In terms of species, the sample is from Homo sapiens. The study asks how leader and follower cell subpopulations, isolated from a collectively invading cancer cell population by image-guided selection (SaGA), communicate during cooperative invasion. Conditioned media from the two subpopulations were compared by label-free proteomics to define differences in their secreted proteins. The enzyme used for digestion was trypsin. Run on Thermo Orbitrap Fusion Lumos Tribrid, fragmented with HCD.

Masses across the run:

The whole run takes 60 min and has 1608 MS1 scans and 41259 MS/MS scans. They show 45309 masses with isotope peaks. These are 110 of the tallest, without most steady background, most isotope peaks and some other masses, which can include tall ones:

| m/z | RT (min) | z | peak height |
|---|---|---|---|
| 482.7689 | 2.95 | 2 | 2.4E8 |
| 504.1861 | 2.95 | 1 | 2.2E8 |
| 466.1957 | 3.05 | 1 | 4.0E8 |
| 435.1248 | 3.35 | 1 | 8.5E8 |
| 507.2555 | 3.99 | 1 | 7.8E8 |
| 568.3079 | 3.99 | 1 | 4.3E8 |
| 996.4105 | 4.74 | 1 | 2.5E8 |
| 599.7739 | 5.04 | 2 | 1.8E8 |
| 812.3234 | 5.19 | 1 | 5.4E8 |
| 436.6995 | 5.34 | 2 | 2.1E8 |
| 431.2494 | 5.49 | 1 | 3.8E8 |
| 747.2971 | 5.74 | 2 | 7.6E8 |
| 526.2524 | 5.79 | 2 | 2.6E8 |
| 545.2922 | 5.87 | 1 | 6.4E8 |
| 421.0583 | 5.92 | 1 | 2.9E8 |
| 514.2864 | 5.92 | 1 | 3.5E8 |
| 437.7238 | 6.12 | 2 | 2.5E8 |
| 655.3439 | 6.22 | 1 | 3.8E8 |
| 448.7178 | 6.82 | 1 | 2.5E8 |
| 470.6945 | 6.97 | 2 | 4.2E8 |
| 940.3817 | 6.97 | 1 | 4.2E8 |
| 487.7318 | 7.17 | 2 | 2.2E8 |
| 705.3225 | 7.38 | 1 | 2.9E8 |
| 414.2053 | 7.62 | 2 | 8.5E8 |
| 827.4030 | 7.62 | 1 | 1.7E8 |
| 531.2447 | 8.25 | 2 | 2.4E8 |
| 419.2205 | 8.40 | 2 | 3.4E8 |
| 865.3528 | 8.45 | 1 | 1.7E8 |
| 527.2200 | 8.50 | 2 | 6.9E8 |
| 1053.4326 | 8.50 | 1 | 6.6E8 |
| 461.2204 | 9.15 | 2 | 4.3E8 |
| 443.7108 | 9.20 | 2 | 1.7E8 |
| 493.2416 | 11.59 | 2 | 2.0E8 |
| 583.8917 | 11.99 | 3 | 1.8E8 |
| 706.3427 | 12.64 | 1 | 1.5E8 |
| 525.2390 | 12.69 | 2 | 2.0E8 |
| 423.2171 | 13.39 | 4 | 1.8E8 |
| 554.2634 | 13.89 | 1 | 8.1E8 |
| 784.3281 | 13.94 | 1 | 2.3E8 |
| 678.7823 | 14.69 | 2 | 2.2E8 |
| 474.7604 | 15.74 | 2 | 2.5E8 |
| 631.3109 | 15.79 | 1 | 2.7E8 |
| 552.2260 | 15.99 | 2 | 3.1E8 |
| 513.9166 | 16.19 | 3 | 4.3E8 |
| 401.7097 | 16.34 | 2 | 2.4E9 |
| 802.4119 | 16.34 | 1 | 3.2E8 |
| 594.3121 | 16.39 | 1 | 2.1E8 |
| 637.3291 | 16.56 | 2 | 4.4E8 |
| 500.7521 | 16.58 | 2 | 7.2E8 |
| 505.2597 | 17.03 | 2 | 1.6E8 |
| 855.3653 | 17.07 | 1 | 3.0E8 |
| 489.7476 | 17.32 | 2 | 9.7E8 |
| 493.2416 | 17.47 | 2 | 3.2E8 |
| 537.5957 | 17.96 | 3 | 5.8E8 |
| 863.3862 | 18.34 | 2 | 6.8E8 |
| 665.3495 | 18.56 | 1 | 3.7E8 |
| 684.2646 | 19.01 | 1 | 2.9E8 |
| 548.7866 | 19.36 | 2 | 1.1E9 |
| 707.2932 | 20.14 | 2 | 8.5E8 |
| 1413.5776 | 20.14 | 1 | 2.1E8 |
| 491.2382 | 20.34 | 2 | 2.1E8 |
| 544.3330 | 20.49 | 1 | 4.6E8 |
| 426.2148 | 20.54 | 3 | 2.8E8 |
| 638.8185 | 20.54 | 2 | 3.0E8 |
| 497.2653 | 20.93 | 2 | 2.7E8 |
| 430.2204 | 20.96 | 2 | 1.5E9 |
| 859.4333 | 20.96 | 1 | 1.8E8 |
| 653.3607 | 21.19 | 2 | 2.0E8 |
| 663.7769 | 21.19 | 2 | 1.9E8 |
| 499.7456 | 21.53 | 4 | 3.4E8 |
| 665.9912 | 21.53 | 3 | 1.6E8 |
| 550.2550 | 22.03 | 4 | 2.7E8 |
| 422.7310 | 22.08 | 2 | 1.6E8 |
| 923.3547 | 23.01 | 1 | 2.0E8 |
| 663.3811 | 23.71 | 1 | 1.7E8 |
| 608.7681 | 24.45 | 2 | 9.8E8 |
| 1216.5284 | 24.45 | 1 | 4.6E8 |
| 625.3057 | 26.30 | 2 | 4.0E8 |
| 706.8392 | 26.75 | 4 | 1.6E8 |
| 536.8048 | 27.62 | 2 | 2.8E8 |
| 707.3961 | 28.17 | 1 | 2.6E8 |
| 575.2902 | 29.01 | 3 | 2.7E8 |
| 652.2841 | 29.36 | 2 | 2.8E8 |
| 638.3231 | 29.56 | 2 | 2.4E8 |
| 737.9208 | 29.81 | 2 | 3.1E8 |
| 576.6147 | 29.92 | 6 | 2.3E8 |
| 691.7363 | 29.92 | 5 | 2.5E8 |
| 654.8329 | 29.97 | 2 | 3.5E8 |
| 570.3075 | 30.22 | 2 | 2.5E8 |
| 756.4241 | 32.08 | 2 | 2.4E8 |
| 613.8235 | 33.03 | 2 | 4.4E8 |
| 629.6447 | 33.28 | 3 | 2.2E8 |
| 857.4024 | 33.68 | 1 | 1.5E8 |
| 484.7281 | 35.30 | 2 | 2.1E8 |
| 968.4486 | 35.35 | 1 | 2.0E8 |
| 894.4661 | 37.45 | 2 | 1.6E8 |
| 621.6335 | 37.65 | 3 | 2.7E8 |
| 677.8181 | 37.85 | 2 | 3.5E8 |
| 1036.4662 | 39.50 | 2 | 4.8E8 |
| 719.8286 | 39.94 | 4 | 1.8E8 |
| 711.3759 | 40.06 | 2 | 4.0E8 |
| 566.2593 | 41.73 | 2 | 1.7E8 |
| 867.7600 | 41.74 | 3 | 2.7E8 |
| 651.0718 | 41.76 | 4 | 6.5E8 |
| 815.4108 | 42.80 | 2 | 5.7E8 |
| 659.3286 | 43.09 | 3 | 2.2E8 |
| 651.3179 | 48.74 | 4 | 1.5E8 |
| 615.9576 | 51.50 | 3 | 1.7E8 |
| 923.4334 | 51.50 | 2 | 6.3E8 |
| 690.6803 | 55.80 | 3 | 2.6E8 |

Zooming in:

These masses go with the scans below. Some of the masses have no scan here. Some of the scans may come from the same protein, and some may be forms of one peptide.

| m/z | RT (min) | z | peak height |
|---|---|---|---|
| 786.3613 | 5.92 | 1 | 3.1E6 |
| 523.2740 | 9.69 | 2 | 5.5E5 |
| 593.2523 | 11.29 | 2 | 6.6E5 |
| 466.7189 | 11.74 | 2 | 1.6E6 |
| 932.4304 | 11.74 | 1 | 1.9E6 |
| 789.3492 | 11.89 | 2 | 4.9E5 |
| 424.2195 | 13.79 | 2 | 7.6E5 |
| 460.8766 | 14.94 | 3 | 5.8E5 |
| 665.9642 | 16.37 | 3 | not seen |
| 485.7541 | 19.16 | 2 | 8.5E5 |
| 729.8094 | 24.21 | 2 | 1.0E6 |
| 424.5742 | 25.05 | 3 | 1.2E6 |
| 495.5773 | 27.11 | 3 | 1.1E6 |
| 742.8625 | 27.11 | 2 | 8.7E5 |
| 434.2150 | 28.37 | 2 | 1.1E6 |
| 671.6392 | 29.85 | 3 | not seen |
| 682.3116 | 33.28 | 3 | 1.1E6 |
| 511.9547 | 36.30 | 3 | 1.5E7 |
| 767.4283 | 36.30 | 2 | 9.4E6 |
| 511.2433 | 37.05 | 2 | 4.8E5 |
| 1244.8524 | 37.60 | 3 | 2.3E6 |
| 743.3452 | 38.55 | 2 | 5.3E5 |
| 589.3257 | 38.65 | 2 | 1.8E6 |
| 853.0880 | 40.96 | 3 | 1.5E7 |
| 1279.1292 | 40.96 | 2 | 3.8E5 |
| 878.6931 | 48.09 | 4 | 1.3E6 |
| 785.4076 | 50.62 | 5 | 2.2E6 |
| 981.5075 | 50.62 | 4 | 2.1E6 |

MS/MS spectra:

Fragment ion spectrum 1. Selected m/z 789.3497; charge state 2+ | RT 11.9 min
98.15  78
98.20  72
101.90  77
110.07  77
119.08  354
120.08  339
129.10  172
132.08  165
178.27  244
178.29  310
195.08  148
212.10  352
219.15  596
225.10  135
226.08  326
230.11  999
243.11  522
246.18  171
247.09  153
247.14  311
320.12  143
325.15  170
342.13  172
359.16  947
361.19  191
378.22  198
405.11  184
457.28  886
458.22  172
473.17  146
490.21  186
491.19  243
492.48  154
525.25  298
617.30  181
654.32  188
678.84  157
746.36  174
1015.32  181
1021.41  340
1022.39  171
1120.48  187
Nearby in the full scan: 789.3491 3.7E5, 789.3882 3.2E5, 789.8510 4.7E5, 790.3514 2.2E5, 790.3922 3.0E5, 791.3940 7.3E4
Leading candidate: TQEVVC(cam)DEC(cam)PNVK
Assignment confidence: secure, 99%
Not ruled out: n/a
Source protein: DnaJ homolog subfamily B member 11 (DNAJB11, Q9UBS4)
Annotated peaks: {"129.10": "y1-H2O", "212.10": "b2-H2O", "230.11": "b2", "246.18": "y2", "342.13": "b3-NH3", "359.16": "b3", "405.11": "internal-C(cam)DE", "457.28": "y4", "458.22": "b4", "617.30": "y5", "746.36": "y6", "1021.41": "y8", "1120.48": "y9"}

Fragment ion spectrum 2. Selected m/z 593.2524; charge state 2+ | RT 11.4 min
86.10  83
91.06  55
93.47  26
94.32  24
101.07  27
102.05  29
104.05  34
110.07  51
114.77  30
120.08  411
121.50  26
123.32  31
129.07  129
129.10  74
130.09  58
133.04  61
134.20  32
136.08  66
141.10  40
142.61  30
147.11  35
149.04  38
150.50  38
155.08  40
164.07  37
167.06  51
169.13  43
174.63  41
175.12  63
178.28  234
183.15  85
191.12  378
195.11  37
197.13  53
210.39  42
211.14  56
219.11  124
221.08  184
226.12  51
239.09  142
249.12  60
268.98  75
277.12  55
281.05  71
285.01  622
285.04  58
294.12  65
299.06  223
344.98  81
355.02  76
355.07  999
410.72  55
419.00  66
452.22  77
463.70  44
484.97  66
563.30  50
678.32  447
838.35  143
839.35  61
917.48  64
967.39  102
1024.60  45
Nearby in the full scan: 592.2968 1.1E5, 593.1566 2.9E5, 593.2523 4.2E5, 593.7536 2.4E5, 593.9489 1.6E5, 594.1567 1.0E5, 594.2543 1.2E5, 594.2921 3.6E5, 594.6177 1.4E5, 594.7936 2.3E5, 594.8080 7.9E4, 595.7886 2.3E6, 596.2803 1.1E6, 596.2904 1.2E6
Leading candidate: AFEC(cam)PENYR
Assignment confidence: secure, 98%
Not ruled out: n/a
Source protein: Fibulin-1 (FBLN1, P23142)
Annotated peaks: {"102.05": "immonium E", "120.08": "immonium F", "133.04": "immonium C(cam)", "136.08": "immonium Y", "175.12": "y1", "191.12": "a2", "219.11": "b2", "452.22": "y3", "678.32": "y5", "838.35": "y6", "967.39": "y7"}

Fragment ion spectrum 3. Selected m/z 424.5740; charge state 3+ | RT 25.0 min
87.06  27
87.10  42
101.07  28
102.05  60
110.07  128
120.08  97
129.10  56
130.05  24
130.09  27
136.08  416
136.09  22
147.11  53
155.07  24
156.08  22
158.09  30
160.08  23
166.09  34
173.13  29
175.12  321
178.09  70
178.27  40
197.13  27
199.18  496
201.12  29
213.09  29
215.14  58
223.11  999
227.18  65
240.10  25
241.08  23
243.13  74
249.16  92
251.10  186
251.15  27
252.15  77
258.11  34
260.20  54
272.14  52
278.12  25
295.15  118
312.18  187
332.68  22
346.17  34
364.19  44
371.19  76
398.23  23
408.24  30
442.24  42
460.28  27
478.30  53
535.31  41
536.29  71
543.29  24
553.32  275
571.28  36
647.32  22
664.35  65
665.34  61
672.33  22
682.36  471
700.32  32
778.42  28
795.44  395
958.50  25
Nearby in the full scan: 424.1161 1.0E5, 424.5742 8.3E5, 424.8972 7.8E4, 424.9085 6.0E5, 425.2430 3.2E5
Leading candidate: LISYLEQIHR
Assignment confidence: secure, 99%
Not ruled out: n/a
Source protein: Carboxypeptidase E (CPE, P16870)
Annotated peaks: {"101.07": "immonium Q", "102.05": "immonium E", "110.07": "immonium H", "136.08": "immonium Y", "158.09": "y1-NH3", "173.13": "internal-IS-CO", "175.12": "y1", "199.18": "a2", "201.12": "internal-IS", "215.14": "internal-LE-CO", "223.11": "internal-SY-CO", "227.18": "b2", "240.10": "internal-EQ-H2O", "243.13": "internal-LE", "251.10": "internal-SY", "251.15": "internal-IH", "258.11": "internal-EQ", "295.15": "y2-NH3", "312.18": "y2", "332.68": "y5-H2O²⁺", "346.17": "internal-ISY-H2O", "364.19": "internal-ISY", "371.19": "internal-LEQ", "398.23": "y6²⁺", "408.24": "y3-NH3", "535.31": "y4-H2O", "536.29": "y4-NH3", "553.32": "y4", "664.35": "y5-H2O", "682.36": "y5", "778.42": "y6-NH3", "795.44": "y6"}

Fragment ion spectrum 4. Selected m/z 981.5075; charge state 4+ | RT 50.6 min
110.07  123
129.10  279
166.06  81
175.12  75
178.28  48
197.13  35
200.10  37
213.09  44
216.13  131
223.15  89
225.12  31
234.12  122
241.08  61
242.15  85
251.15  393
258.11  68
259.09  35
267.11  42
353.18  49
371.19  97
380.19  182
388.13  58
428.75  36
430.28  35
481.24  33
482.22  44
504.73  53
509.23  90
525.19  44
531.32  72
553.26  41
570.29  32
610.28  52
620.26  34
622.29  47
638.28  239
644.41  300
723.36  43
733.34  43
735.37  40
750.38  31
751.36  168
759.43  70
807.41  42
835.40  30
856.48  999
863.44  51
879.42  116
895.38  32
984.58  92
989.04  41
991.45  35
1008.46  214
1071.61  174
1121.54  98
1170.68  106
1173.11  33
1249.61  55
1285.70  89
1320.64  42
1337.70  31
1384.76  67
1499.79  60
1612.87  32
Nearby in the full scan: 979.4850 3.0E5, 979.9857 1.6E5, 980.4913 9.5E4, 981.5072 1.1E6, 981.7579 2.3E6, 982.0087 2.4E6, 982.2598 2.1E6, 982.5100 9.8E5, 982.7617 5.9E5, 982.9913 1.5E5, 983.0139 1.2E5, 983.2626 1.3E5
Leading candidate: LHEEEIQELQAQIQEQHVQIDVDVSKPDLTAALR
Assignment confidence: secure, 99%
Not ruled out: n/a
Source protein: Vimentin (VIM, P08670)
Annotated peaks: {"110.07": "immonium H", "175.12": "y1", "200.10": "internal-QA", "213.09": "internal-PD", "216.13": "internal-SK", "223.15": "a2", "241.08": "internal-EE-H2O", "242.15": "internal-IQ", "251.15": "b2", "258.11": "internal-QE", "259.09": "internal-EE", "267.11": "internal-HE", "353.18": "internal-EIQ-H2O", "371.19": "internal-EIQ", "380.19": "b3", "388.13": "internal-EEE", "428.75": "y8²⁺", "430.28": "y4", "481.24": "a4", "504.73": "b8²⁺", "509.23": "b4", "525.19": "internal-HEEE", "531.32": "y5", "610.28": "a5", "620.26": "b5-H2O", "638.28": "b5", "644.41": "y6", "723.36": "a6", "751.36": "b6", "759.43": "y7", "856.48": "y8", "879.42": "b7", "984.58": "y9", "989.04": "y18²⁺", "1008.46": "b8", "1071.61": "y10", "1121.54": "b9", "1170.68": "y11", "1173.11": "y21-NH3²⁺", "1249.61": "b10", "1285.70": "y12", "1320.64": "b11", "1337.70": "y24²⁺", "1499.79": "y14"}

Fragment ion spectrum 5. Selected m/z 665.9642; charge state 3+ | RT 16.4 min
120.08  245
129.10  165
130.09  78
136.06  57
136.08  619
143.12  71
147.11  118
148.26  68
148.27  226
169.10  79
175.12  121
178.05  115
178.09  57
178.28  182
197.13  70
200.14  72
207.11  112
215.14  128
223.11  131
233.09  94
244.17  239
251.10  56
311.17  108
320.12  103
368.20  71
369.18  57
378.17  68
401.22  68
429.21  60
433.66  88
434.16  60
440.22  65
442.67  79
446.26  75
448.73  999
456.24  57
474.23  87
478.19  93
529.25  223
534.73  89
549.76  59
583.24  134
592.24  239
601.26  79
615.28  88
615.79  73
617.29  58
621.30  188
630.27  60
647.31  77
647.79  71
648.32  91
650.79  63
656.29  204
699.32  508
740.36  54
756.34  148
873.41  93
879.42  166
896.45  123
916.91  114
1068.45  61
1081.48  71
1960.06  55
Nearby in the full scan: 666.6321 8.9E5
Leading candidate: YSSFNPAMSDPNRPPC(cam)R
Assignment confidence: secure, 99%
Not ruled out: n/a
Source protein: Carboxypeptidase E (CPE, P16870)
Annotated peaks: {"120.08": "immonium F", "136.08": "immonium Y", "169.10": "internal-PA", "175.12": "y1", "223.11": "a2", "233.09": "b2-H2O", "251.10": "b2", "320.12": "b3-H2O", "368.20": "internal-PNR", "440.22": "y7-NH3²⁺", "448.73": "y7²⁺", "529.25": "y4", "549.76": "y9²⁺", "615.28": "y10²⁺", "650.79": "y11²⁺", "699.32": "y12²⁺", "756.34": "y13²⁺", "873.41": "y15²⁺", "879.42": "y7-NH3", "896.45": "y7", "916.91": "y16²⁺", "1081.48": "y9-NH3"}

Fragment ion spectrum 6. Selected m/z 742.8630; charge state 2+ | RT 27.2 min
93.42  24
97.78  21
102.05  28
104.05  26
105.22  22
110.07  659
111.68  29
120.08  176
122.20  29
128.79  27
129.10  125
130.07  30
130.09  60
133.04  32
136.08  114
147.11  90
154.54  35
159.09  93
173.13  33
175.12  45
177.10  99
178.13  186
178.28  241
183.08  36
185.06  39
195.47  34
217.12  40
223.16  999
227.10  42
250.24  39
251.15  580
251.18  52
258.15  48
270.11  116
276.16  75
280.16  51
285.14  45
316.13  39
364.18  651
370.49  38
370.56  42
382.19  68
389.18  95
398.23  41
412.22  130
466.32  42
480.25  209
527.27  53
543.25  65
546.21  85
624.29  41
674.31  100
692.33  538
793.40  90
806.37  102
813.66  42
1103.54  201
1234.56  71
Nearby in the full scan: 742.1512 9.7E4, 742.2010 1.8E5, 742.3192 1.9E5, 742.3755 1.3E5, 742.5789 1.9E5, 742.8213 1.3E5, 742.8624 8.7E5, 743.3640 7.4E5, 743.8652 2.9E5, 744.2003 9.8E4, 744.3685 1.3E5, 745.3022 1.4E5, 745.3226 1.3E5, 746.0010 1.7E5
Leading candidate: HIMPSLNPDGFEK
Assignment confidence: secure, 99%
Not ruled out: n/a
Source protein: Carboxypeptidase E (CPE, P16870)
Annotated peaks: {"102.05": "immonium E", "104.05": "immonium M", "110.07": "immonium H", "120.08": "immonium F", "129.10": "y1-H2O", "130.09": "y1-NH3", "147.11": "y1", "223.16": "a2", "251.15": "b2", "258.15": "y2-H2O", "270.11": "internal-PDG", "276.16": "y2", "316.13": "internal-MPS", "364.18": "b3-H2O", "382.19": "b3", "412.22": "internal-PSLN", "480.25": "y4", "674.31": "y6-H2O", "692.33": "y6", "793.40": "b7", "806.37": "y7", "1103.54": "y10"}

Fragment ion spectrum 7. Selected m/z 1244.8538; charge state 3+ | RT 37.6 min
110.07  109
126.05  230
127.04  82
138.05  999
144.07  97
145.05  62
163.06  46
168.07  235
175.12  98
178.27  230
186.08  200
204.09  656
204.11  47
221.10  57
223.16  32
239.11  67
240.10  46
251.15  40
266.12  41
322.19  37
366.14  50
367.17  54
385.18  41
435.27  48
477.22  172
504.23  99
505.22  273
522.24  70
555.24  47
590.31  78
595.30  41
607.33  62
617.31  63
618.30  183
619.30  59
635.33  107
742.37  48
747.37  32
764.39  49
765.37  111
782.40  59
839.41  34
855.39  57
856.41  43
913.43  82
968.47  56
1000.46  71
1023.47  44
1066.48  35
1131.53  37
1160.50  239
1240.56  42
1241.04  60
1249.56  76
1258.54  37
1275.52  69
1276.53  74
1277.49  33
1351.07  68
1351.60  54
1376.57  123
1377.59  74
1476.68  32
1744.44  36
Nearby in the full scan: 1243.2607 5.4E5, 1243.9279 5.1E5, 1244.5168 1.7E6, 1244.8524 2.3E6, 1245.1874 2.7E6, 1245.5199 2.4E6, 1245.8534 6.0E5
Leading candidate: unknown

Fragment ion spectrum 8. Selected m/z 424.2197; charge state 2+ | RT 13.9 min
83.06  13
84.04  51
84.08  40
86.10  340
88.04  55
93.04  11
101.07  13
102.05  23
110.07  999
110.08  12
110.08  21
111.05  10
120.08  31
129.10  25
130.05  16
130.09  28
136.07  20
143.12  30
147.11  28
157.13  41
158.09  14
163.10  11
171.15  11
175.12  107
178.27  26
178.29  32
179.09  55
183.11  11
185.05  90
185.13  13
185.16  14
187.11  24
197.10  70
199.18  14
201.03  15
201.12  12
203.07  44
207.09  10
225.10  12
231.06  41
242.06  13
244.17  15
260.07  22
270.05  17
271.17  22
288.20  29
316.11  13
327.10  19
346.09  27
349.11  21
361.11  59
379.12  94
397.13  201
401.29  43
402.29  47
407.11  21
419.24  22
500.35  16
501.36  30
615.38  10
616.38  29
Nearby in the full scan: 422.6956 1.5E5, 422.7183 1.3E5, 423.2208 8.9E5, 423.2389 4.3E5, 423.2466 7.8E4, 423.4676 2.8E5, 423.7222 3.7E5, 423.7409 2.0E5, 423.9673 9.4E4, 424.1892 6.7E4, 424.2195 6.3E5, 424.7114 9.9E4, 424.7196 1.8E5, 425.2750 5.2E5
Leading candidate: not identified

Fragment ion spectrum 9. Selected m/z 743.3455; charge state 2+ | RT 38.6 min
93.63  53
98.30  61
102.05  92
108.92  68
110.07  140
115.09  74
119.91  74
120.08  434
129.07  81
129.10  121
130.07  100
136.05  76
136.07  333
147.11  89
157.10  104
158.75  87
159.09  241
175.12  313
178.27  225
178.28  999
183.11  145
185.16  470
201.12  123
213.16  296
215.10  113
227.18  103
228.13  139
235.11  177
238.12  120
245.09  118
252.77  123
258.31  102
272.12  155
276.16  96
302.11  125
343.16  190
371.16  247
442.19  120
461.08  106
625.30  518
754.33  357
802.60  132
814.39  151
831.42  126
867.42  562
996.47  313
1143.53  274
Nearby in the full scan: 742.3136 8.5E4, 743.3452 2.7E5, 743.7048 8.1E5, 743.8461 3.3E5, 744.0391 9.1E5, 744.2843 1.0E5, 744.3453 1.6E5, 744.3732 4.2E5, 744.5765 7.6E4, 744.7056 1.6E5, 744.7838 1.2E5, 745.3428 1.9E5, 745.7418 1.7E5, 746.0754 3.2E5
Leading candidate: AGVDFELESFSER
Assignment confidence: secure, 99%
Not ruled out: n/a
Source protein: Carboxypeptidase E (CPE, P16870)
Annotated peaks: {"102.05": "immonium E", "120.08": "immonium F", "129.07": "b2", "175.12": "y1", "228.13": "b3", "272.12": "internal-GVD", "343.16": "b4", "625.30": "y5", "754.33": "y6", "867.42": "y7", "996.47": "y8", "1143.53": "y9"}

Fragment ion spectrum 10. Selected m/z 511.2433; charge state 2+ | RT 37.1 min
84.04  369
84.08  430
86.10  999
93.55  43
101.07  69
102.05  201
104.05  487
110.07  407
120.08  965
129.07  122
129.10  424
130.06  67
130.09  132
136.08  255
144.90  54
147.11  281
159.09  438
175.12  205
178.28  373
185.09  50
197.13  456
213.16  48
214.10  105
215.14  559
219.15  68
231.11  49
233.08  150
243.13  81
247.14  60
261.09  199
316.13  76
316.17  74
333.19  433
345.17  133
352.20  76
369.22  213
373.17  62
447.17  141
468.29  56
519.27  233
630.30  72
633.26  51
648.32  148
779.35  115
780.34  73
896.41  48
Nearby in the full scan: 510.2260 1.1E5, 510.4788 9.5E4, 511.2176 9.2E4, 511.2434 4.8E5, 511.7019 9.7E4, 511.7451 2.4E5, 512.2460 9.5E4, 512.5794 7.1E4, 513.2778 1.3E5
Leading candidate: ELMEWWK
Assignment confidence: secure, 99%
Not ruled out: n/a
Source protein: Carboxypeptidase E (CPE, P16870)
Annotated peaks: {"84.04": "immonium E-H2O", "84.08": "immonium K-NH3", "86.10": "immonium L/I", "102.05": "a1", "104.05": "immonium M", "129.10": "y1-H2O", "130.09": "y1-NH3", "147.11": "y1", "159.09": "immonium W", "215.14": "a2", "243.13": "b2", "261.09": "internal-ME", "316.13": "internal-EW", "316.17": "y2-NH3", "333.19": "y2", "345.17": "internal-WW-CO", "373.17": "internal-WW", "447.17": "internal-MEW", "519.27": "y3", "630.30": "y4-H2O", "648.32": "y4", "779.35": "y5"}

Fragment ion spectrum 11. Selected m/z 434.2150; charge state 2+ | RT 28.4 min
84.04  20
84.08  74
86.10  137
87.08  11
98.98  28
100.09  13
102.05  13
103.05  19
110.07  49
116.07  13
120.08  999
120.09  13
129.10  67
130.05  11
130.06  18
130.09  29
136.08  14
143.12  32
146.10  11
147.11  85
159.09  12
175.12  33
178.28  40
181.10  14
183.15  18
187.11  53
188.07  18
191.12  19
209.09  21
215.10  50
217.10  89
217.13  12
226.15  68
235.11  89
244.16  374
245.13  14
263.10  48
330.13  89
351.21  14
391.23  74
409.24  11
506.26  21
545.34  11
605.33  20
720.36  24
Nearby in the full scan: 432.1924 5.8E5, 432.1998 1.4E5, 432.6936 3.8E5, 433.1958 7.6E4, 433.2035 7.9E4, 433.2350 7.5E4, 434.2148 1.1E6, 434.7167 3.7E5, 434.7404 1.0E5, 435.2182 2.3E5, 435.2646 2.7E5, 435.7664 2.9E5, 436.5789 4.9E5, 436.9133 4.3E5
Leading candidate: FDVDFPK
Assignment confidence: secure, 99%
Not ruled out: n/a
Source protein: DnaJ homolog subfamily B member 11 (DNAJB11, Q9UBS4)
Annotated peaks: {"84.08": "immonium K-NH3", "120.08": "immonium F", "129.10": "y1-H2O", "130.09": "y1-NH3", "147.11": "y1", "187.11": "internal-DV-CO", "215.10": "internal-DV", "217.13": "internal-FP-CO", "226.15": "y2-H2O", "235.11": "a2", "244.16": "y2", "245.13": "internal-FP", "263.10": "b2", "330.13": "internal-DVD", "391.23": "y3", "506.26": "y4", "605.33": "y5", "720.36": "y6"}

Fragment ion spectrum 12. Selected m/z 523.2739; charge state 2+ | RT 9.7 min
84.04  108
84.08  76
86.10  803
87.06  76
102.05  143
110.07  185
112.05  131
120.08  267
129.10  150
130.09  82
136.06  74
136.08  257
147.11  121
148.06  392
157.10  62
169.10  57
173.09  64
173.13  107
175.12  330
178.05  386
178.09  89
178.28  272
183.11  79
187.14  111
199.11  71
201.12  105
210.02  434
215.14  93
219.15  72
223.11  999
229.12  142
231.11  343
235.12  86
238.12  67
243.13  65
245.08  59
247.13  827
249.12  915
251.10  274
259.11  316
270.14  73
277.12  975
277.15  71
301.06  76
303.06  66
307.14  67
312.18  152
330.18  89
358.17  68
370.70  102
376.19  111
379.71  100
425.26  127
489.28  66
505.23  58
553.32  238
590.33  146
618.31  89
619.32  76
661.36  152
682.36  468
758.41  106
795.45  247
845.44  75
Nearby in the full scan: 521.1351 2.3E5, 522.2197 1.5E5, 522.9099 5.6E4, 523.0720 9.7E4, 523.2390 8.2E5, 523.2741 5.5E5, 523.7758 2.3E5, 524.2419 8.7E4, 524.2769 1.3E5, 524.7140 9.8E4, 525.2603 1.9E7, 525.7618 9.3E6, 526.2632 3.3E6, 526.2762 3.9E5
Against scan 3, this peptide measures about 226.17 Da lighter. Shared peaks include that scan's y1, y2, y4, y5 and y6.
Leading candidate: SYLEQIHR
Assignment confidence: secure, 99%
Not ruled out: n/a
Source protein: Carboxypeptidase E (CPE, P16870)
Annotated peaks: {"84.04": "immonium E-H2O", "86.10": "immonium L/I", "102.05": "immonium E", "110.07": "immonium H", "136.08": "immonium Y", "175.12": "y1", "223.11": "a2", "251.10": "b2", "312.18": "y2", "425.26": "y3", "553.32": "y4", "682.36": "y5", "795.45": "y6"}

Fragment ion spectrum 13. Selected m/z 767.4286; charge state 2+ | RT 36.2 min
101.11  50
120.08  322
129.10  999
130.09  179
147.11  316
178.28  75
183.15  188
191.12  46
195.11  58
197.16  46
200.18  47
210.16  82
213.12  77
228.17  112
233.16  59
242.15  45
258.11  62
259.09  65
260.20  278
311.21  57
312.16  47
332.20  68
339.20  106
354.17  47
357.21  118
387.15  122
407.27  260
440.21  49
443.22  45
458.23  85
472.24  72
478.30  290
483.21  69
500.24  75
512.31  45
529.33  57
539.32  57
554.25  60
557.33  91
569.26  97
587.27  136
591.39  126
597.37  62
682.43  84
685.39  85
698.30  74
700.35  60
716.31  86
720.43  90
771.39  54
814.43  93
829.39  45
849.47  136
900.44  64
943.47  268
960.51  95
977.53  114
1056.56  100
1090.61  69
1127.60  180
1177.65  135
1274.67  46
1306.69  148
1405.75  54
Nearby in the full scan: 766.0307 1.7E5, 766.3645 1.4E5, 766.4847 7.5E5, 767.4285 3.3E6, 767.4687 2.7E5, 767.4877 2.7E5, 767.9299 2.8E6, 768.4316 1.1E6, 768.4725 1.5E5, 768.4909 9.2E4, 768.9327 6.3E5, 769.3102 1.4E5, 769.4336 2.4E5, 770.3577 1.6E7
Leading candidate: KVESLQEEIAFLK
Assignment confidence: secure, 99%
Not ruled out: n/a
Source protein: Vimentin (VIM, P08670)
Annotated peaks: {"101.11": "a1", "120.08": "immonium F", "129.10": "y1-H2O", "130.09": "y1-NH3", "147.11": "y1", "200.18": "a2", "210.16": "b2-H2O", "228.17": "b2", "242.15": "internal-LQ", "258.11": "internal-QE", "259.09": "internal-EE", "260.20": "y2", "332.20": "internal-IAF", "339.20": "b3-H2O", "357.21": "b3", "387.15": "internal-QEE", "407.27": "y3", "472.24": "b8²⁺", "478.30": "y4", "500.24": "internal-LQEE", "529.33": "a5", "539.32": "b5-H2O", "557.33": "b5", "591.39": "y5", "685.39": "b6", "720.43": "y6", "814.43": "b7", "849.47": "y7", "943.47": "b8", "960.51": "y8-NH3", "977.53": "y8", "1056.56": "b9", "1090.61": "y9", "1127.60": "b10", "1177.65": "y10", "1274.67": "b11", "1306.69": "y11", "1405.75": "y12"}

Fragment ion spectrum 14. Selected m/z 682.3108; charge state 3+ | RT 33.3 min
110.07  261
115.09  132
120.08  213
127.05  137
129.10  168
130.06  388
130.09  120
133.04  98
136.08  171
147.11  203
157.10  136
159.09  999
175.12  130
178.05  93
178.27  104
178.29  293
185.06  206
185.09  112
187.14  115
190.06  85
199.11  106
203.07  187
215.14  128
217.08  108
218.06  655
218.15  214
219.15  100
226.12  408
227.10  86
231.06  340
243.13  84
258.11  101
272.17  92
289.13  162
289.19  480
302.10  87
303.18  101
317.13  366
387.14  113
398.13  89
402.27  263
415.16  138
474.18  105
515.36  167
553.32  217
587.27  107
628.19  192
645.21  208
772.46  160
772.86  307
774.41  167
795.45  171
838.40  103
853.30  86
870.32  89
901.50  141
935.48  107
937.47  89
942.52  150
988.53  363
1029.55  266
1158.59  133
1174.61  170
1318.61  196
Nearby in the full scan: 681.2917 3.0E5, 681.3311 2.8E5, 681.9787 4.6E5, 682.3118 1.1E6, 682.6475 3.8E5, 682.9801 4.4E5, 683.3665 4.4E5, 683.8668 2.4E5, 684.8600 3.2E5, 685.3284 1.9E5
Leading candidate: C(cam)GVPSPEC(cam)ESFLEHLQR
Assignment confidence: secure, 99%
Not ruled out: n/a
Source protein: Retbindin (RTBDN, Q9BSG5)
Annotated peaks: {"110.07": "immonium H", "120.08": "immonium F", "133.04": "a1", "175.12": "y1", "190.06": "a2", "218.06": "b2", "289.13": "a3", "303.18": "y2", "317.13": "b3", "553.32": "y4", "772.86": "y12²⁺", "795.45": "y6", "942.52": "y7", "1029.55": "y8", "1158.59": "y9", "1318.61": "y10"}
Likely also present: DDANNDPQWSEEQLIAAK, charge 3, m/z 681.98; its peaks: y1 147.11, y2 218.15, b2 231.06, y3 289.19, b3 302.10, y4 402.27, y5 515.36, b6 645.21, y7 772.46, b8 870.32, y8 901.50, y9 988.53, y10 1174.61

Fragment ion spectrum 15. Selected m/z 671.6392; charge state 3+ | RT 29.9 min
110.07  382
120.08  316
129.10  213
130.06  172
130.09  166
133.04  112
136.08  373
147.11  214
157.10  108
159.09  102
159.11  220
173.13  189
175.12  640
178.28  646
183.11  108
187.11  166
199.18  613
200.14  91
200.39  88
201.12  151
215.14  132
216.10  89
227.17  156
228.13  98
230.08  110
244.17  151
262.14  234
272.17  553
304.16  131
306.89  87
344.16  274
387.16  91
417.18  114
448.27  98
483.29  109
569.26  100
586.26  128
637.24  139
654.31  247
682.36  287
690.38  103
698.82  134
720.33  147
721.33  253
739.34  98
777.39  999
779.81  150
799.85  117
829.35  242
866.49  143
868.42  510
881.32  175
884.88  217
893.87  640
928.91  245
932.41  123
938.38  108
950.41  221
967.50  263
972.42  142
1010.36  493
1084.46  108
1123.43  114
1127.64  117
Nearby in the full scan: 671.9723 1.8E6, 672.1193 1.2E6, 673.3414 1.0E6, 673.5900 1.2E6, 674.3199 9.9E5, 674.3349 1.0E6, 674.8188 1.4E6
Leading candidate: IIEVEEEQEDPYLNDR with a sodium ion in place of a proton (+21.982 Da) (unlocalised)
Assignment confidence: uncertain, 40%
Not ruled out: n/a
Source protein: Fibulin-1 (FBLN1, P23142), if the peptide is right
Annotated peaks: {"136.08": "immonium Y", "175.12": "y1", "199.18": "a2", "227.17": "b2", "387.16": "y3-NH3", "586.26": "y9²⁺", "777.39": "y6", "779.81": "y12²⁺", "829.35": "y13²⁺", "884.88": "y14-H2O²⁺", "893.87": "y14²⁺", "950.41": "y15²⁺"}

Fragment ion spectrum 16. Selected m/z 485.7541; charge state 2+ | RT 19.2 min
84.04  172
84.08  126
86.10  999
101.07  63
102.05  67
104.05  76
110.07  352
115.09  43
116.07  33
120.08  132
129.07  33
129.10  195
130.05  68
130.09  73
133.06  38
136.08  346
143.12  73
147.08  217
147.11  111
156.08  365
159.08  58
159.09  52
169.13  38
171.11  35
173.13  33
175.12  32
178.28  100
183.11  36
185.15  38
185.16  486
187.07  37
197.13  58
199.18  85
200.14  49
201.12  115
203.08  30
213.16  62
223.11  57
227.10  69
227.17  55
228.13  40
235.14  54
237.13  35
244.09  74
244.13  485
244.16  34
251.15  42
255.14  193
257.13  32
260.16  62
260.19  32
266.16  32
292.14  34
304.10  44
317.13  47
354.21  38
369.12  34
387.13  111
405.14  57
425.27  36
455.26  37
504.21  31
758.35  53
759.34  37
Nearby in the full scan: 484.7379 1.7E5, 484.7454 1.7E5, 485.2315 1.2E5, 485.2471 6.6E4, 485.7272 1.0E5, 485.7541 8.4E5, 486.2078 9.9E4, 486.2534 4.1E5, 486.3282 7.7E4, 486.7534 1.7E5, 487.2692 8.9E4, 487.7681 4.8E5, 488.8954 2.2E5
Leading candidate: VIDGMTVVH
Assignment confidence: uncertain, 50%
Not ruled out: n/a
Source protein: Peptidyl-prolyl cis-trans isomerase C (PPIC, P45877), if the peptide is right
Annotated peaks: {"86.10": "immonium L/I", "104.05": "immonium M", "110.07": "immonium H", "156.08": "y1", "185.16": "a2", "213.16": "b2", "228.13": "y4²⁺", "255.14": "y2", "304.10": "internal-DGM", "354.21": "y3", "405.14": "internal-DGMT", "455.26": "y4", "758.35": "y7"}

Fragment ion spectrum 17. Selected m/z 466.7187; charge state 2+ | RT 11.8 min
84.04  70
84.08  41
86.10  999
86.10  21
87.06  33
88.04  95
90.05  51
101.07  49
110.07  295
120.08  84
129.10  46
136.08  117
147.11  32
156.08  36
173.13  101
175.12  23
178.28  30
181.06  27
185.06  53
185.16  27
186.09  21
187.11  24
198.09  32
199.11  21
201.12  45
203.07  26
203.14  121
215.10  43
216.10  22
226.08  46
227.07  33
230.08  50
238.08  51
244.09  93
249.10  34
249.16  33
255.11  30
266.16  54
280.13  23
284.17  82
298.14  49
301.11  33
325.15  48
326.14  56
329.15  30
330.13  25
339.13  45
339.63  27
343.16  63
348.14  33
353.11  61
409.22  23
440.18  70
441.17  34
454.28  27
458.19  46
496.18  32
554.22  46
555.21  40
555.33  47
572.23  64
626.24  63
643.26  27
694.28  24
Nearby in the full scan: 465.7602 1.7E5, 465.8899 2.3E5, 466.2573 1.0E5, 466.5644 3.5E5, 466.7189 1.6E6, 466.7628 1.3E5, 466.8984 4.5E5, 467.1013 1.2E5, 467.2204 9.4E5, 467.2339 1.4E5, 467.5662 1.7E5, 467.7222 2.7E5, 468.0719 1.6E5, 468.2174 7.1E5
Leading candidate: QDVDNASLA
Assignment confidence: secure, 99%
Not ruled out: n/a
Source protein: Vimentin (VIM, P08670)
Annotated peaks: {"84.04": "immonium Q-NH3", "86.10": "immonium L/I", "87.06": "immonium N", "88.04": "immonium D", "90.05": "y1", "101.07": "a1", "173.13": "internal-SL-CO", "186.09": "internal-NA", "187.11": "internal-DV-CO", "201.12": "internal-SL", "203.14": "y2", "215.10": "internal-DV", "216.10": "a2", "226.08": "b2-H2O", "227.07": "b2-NH3", "230.08": "internal-DN", "244.09": "b2", "301.11": "internal-DNA", "325.15": "b3-H2O", "326.14": "b3-NH3", "329.15": "internal-VDN", "330.13": "internal-DVD", "343.16": "b3", "440.18": "b4-H2O", "458.19": "b4", "554.22": "b5-H2O", "572.23": "b5", "626.24": "b6-NH3"}

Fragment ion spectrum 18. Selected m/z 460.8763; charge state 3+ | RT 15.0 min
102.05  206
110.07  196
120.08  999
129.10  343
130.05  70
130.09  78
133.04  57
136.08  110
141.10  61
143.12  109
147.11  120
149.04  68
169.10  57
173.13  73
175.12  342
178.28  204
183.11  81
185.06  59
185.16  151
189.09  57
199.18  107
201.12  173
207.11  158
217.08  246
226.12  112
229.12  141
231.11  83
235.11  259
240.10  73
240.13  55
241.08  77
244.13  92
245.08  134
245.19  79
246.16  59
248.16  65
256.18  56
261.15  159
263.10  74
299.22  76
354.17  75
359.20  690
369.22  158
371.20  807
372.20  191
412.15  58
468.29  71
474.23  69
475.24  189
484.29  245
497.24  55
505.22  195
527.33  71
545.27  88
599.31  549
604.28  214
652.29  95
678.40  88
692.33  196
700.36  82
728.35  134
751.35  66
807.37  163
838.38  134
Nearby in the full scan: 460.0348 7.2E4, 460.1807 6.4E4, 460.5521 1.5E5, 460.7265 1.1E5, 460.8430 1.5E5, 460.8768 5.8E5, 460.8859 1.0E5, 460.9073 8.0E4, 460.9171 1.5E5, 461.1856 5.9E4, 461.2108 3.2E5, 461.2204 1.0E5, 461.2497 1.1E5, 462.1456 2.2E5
Leading candidate: QEDGISFEYHR
Assignment confidence: probable, 90%
Not ruled out: n/a
Source protein: Carboxypeptidase E (CPE, P16870)
Annotated peaks: {"102.05": "immonium E", "110.07": "immonium H", "120.08": "immonium F", "136.08": "immonium Y", "175.12": "y1", "240.10": "b2-H2O", "241.08": "b2-NH3", "412.15": "b4-H2O", "475.24": "y3", "604.28": "y4", "751.35": "y5", "838.38": "y6"}

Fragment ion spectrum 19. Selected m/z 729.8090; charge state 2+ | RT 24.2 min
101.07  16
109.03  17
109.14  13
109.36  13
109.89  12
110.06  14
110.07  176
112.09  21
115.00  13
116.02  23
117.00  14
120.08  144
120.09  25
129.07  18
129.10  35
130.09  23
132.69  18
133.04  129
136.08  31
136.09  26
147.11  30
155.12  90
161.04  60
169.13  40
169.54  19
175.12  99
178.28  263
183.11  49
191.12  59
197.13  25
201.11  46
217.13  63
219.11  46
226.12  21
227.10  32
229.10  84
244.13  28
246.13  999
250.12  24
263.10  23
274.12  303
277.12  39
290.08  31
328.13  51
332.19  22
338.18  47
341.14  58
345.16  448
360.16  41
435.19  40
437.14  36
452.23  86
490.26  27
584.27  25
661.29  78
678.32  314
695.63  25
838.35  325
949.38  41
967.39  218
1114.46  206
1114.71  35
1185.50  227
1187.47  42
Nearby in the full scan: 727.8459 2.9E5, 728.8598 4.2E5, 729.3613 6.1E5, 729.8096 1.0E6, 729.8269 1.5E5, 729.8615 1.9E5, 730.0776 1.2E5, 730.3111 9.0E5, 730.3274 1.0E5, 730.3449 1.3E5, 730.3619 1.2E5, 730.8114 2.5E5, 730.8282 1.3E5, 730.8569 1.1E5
Compared with scan 2, this peptide measures about 273.11 Da heavier. Recurring here: scan 2's y1, y3, y5, y6 and y7.
Leading candidate: C(cam)LAFEC(cam)PENYR
Assignment confidence: secure, 99%
Not ruled out: n/a
Source protein: Fibulin-1 (FBLN1, P23142)
Annotated peaks: {"112.09": "immonium R-NH3", "120.08": "immonium F", "133.04": "a1", "136.08": "immonium Y", "175.12": "y1", "191.12": "internal-AF-CO", "219.11": "internal-AF", "227.10": "internal-PE", "246.13": "a2", "274.12": "b2", "277.12": "internal-FE", "290.08": "internal-EC(cam)", "332.19": "internal-LAF", "338.18": "y2", "341.14": "internal-PEN", "345.16": "b3", "435.19": "y3-NH3", "452.23": "y3", "661.29": "y5-NH3", "678.32": "y5", "838.35": "y6", "949.38": "y7-H2O", "967.39": "y7", "1114.46": "y8", "1185.50": "y9"}

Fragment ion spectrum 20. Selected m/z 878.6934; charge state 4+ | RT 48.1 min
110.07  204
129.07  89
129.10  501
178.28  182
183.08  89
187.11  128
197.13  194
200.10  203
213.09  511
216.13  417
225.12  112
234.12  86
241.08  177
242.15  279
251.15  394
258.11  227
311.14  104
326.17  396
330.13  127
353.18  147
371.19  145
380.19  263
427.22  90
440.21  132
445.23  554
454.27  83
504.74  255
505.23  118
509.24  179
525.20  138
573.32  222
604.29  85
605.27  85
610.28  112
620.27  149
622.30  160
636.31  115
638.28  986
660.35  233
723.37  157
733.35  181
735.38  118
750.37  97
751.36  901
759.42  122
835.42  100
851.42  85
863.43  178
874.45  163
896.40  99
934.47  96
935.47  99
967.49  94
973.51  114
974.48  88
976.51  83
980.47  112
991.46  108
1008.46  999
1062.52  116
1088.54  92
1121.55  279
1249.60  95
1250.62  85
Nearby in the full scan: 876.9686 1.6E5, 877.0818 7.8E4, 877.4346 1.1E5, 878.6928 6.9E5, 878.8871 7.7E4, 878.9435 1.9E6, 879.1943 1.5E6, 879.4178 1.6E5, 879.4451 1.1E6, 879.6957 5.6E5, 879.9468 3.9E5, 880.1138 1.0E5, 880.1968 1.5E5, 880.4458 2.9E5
Compared with scan 4, this peptide measures about 411.26 Da lighter. Recurring here: that scan's b3, b4, b5, b6, b8, b8²⁺, b9 and b10. Shifted by that mass: scan 4's y8 to 445.23 (y4 here), y9 to 573.32 (y5 here), y10 to 660.35 (y6 here), y11 to 759.42 (y7 here), y12 to 874.45 (y8 here).
Leading candidate: LHEEEIQELQAQIQEQHVQIDVDVSKPDLT
Assignment confidence: secure, 99%
Not ruled out: n/a
Source protein: Vimentin (VIM, P08670)
Annotated peaks: {"110.07": "immonium H", "187.11": "internal-VS", "200.10": "internal-QA", "213.09": "internal-PD", "216.13": "internal-SK", "242.15": "internal-IQ", "251.15": "b2", "258.11": "internal-QE", "326.17": "internal-PDL", "330.13": "internal-DVD", "353.18": "internal-EIQ-H2O", "371.19": "internal-EIQ", "380.19": "b3", "427.22": "y4-H2O", "440.21": "b7²⁺", "445.23": "y4", "454.27": "internal-KPDL", "504.74": "b8²⁺", "509.24": "b4", "525.20": "internal-HEEE", "573.32": "y5", "610.28": "a5", "620.27": "b5-H2O", "638.28": "b5", "660.35": "y6", "723.37": "a6", "733.35": "b6-H2O", "751.36": "b6", "759.42": "y7", "874.45": "y8", "967.49": "y17-NH3²⁺", "973.51": "y9", "980.47": "a8", "1008.46": "b8", "1088.54": "y10", "1121.55": "b9", "1249.60": "b10"}

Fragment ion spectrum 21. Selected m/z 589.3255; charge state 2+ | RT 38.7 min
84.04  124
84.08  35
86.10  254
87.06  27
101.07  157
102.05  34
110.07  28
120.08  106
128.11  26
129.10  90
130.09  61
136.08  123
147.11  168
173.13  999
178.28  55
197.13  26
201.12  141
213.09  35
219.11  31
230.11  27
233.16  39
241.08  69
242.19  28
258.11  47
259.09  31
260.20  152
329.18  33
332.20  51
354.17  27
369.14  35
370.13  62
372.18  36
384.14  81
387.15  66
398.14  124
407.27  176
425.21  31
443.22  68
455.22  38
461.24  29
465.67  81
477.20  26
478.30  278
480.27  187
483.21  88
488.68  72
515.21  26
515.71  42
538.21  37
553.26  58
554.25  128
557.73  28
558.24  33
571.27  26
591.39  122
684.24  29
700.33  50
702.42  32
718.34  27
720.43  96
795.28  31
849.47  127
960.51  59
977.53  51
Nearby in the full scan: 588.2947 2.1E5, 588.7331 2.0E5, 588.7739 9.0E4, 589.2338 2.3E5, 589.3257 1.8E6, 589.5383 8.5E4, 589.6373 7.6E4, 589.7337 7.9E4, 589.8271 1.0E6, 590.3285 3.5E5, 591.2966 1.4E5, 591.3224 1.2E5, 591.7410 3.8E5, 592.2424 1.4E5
Relative to scan 13, this peptide measures about 356.21 Da lighter. Shared peaks include scan 13's y1, y2, y3, y4, y5, y6, y7 and y8. Shifted by that mass: scan 13's b5 to 201.12 (b2 here), b6 to 329.18 (b3 here).
Leading candidate: SLQEEIAFLK
Assignment confidence: secure, 99%
Not ruled out: n/a
Source protein: Vimentin (VIM, P08670)
Annotated peaks: {"84.04": "immonium E-H2O", "84.08": "immonium K-NH3", "86.10": "immonium L/I", "101.07": "immonium Q", "102.05": "immonium E", "120.08": "immonium F", "129.10": "y1-H2O", "130.09": "y1-NH3", "147.11": "y1", "173.13": "a2", "201.12": "b2", "219.11": "internal-AF", "230.11": "internal-QE-CO", "241.08": "internal-EE-H2O", "242.19": "y2-H2O", "258.11": "internal-QE", "259.09": "internal-EE", "260.20": "y2", "329.18": "b3", "332.20": "internal-IAF", "354.17": "internal-EEI-H2O", "369.14": "internal-QEE-H2O", "372.18": "internal-EEI", "387.15": "internal-QEE", "407.27": "y3", "443.22": "internal-EEIA", "461.24": "internal-EIAF", "478.30": "y4", "480.27": "y8-H2O²⁺", "591.39": "y5", "702.42": "y6-H2O", "720.43": "y6", "849.47": "y7", "960.51": "y8-NH3", "977.53": "y8"}

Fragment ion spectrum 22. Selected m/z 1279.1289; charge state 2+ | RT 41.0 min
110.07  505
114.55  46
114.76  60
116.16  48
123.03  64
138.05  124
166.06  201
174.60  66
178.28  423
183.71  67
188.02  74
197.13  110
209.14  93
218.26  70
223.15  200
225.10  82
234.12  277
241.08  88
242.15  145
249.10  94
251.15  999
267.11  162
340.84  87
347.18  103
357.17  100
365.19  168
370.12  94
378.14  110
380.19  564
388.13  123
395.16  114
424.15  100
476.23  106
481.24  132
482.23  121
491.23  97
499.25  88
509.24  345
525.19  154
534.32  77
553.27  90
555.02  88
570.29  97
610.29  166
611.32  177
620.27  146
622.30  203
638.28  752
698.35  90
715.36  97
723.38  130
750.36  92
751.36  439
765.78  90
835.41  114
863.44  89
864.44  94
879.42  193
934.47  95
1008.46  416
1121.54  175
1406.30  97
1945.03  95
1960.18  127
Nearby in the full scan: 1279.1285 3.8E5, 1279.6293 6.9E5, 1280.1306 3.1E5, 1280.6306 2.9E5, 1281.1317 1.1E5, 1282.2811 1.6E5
Compared with scan 20, this peptide measures about 954.50 Da lighter. Recurring here: scan 20's b2, b3, b4, b5, b6, b8 and b9.
Leading candidate: LHEEEIQELQAQIQEQHVQID
Assignment confidence: probable, 90%
Not ruled out: n/a
Source protein: Vimentin (VIM, P08670)
Annotated peaks: {"110.07": "immonium H", "223.15": "a2", "242.15": "internal-IQ", "249.10": "internal-HE-H2O", "251.15": "b2", "267.11": "internal-HE", "357.17": "y3-H2O", "365.19": "internal-QHV", "370.12": "internal-EEE-H2O", "380.19": "b3", "388.13": "internal-EEE", "481.24": "a4", "491.23": "b4-H2O", "509.24": "b4", "525.19": "internal-HEEE", "611.32": "y5", "620.27": "b5-H2O", "638.28": "b5", "751.36": "b6", "879.42": "b7", "1008.46": "b8", "1121.54": "b9"}

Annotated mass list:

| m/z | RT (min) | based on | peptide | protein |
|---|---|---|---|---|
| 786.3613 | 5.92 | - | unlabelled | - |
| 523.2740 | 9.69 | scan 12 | SYLEQIHR | CPE |
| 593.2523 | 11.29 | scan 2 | AFEC(cam)PENYR | FBLN1 |
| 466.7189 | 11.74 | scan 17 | QDVDNASLA | VIM |
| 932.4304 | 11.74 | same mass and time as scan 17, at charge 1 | QDVDNASLA | VIM |
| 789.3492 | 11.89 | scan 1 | TQEVVC(cam)DEC(cam)PNVK | DNAJB11 |
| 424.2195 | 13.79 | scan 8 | unlabelled | - |
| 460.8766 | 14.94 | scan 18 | QEDGISFEYHR | CPE |
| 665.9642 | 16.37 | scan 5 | YSSFNPAMSDPNRPPC(cam)R | CPE |
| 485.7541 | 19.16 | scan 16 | VIDGMTVVH (uncertain) | PPIC, if the peptide is right |
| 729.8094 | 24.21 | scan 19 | C(cam)LAFEC(cam)PENYR | FBLN1 |
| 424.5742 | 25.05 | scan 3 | LISYLEQIHR | CPE |
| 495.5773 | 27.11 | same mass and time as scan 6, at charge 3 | HIMPSLNPDGFEK | CPE |
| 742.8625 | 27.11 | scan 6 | HIMPSLNPDGFEK | CPE |
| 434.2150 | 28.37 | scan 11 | FDVDFPK | DNAJB11 |
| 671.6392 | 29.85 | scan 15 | IIEVEEEQEDPYLNDR with a sodium ion in place of a proton (+21.982 Da); the site is not settled (only a guess) | FBLN1, if the peptide is right |
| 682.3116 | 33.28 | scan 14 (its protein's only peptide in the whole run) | C(cam)GVPSPEC(cam)ESFLEHLQR | RTBDN (rests on one peptide) |
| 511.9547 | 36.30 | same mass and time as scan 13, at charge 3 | KVESLQEEIAFLK | VIM |
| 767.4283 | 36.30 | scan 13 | KVESLQEEIAFLK | VIM |
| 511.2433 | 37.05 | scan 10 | ELMEWWK | CPE |
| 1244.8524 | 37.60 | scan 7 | unlabelled | - |
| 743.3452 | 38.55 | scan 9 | AGVDFELESFSER | CPE |
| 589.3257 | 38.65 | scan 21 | SLQEEIAFLK | VIM |
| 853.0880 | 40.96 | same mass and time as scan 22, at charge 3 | LHEEEIQELQAQIQEQHVQID | VIM |
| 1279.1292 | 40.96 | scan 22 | LHEEEIQELQAQIQEQHVQID | VIM |
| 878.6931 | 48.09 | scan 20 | LHEEEIQELQAQIQEQHVQIDVDVSKPDLT | VIM |
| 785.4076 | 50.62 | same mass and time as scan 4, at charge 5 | LHEEEIQELQAQIQEQHVQIDVDVSKPDLTAALR | VIM |
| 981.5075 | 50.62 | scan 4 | LHEEEIQELQAQIQEQHVQIDVDVSKPDLTAALR | VIM |

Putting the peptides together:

- Scans 1 and 11: 2 peptides of DnaJ homolog subfamily B member 11 (DNAJB11, Q9UBS4). These scans cover residues 188-200 and 322-328 of its 358 residues.
- Scans 2 and 19: 2 peptides of Fibulin-1 (FBLN1, P23142). These scans cover residues 551-561 of its 703 residues. Scan 15 may belong here too.
- Scans 3, 5, 6, 9, 10, 12 and 18: 7 peptides of Carboxypeptidase E (CPE, P16870). These scans cover residues 45-55, 152-164, 285-301, 365-374, 443-455 and 462-468 of its 476 residues.
- Scans 4, 13, 17, 20, 21 and 22: 6 peptides of Vimentin (VIM, P08670). These scans cover residues 208-216, 223-235 and 237-270 of its 466 residues.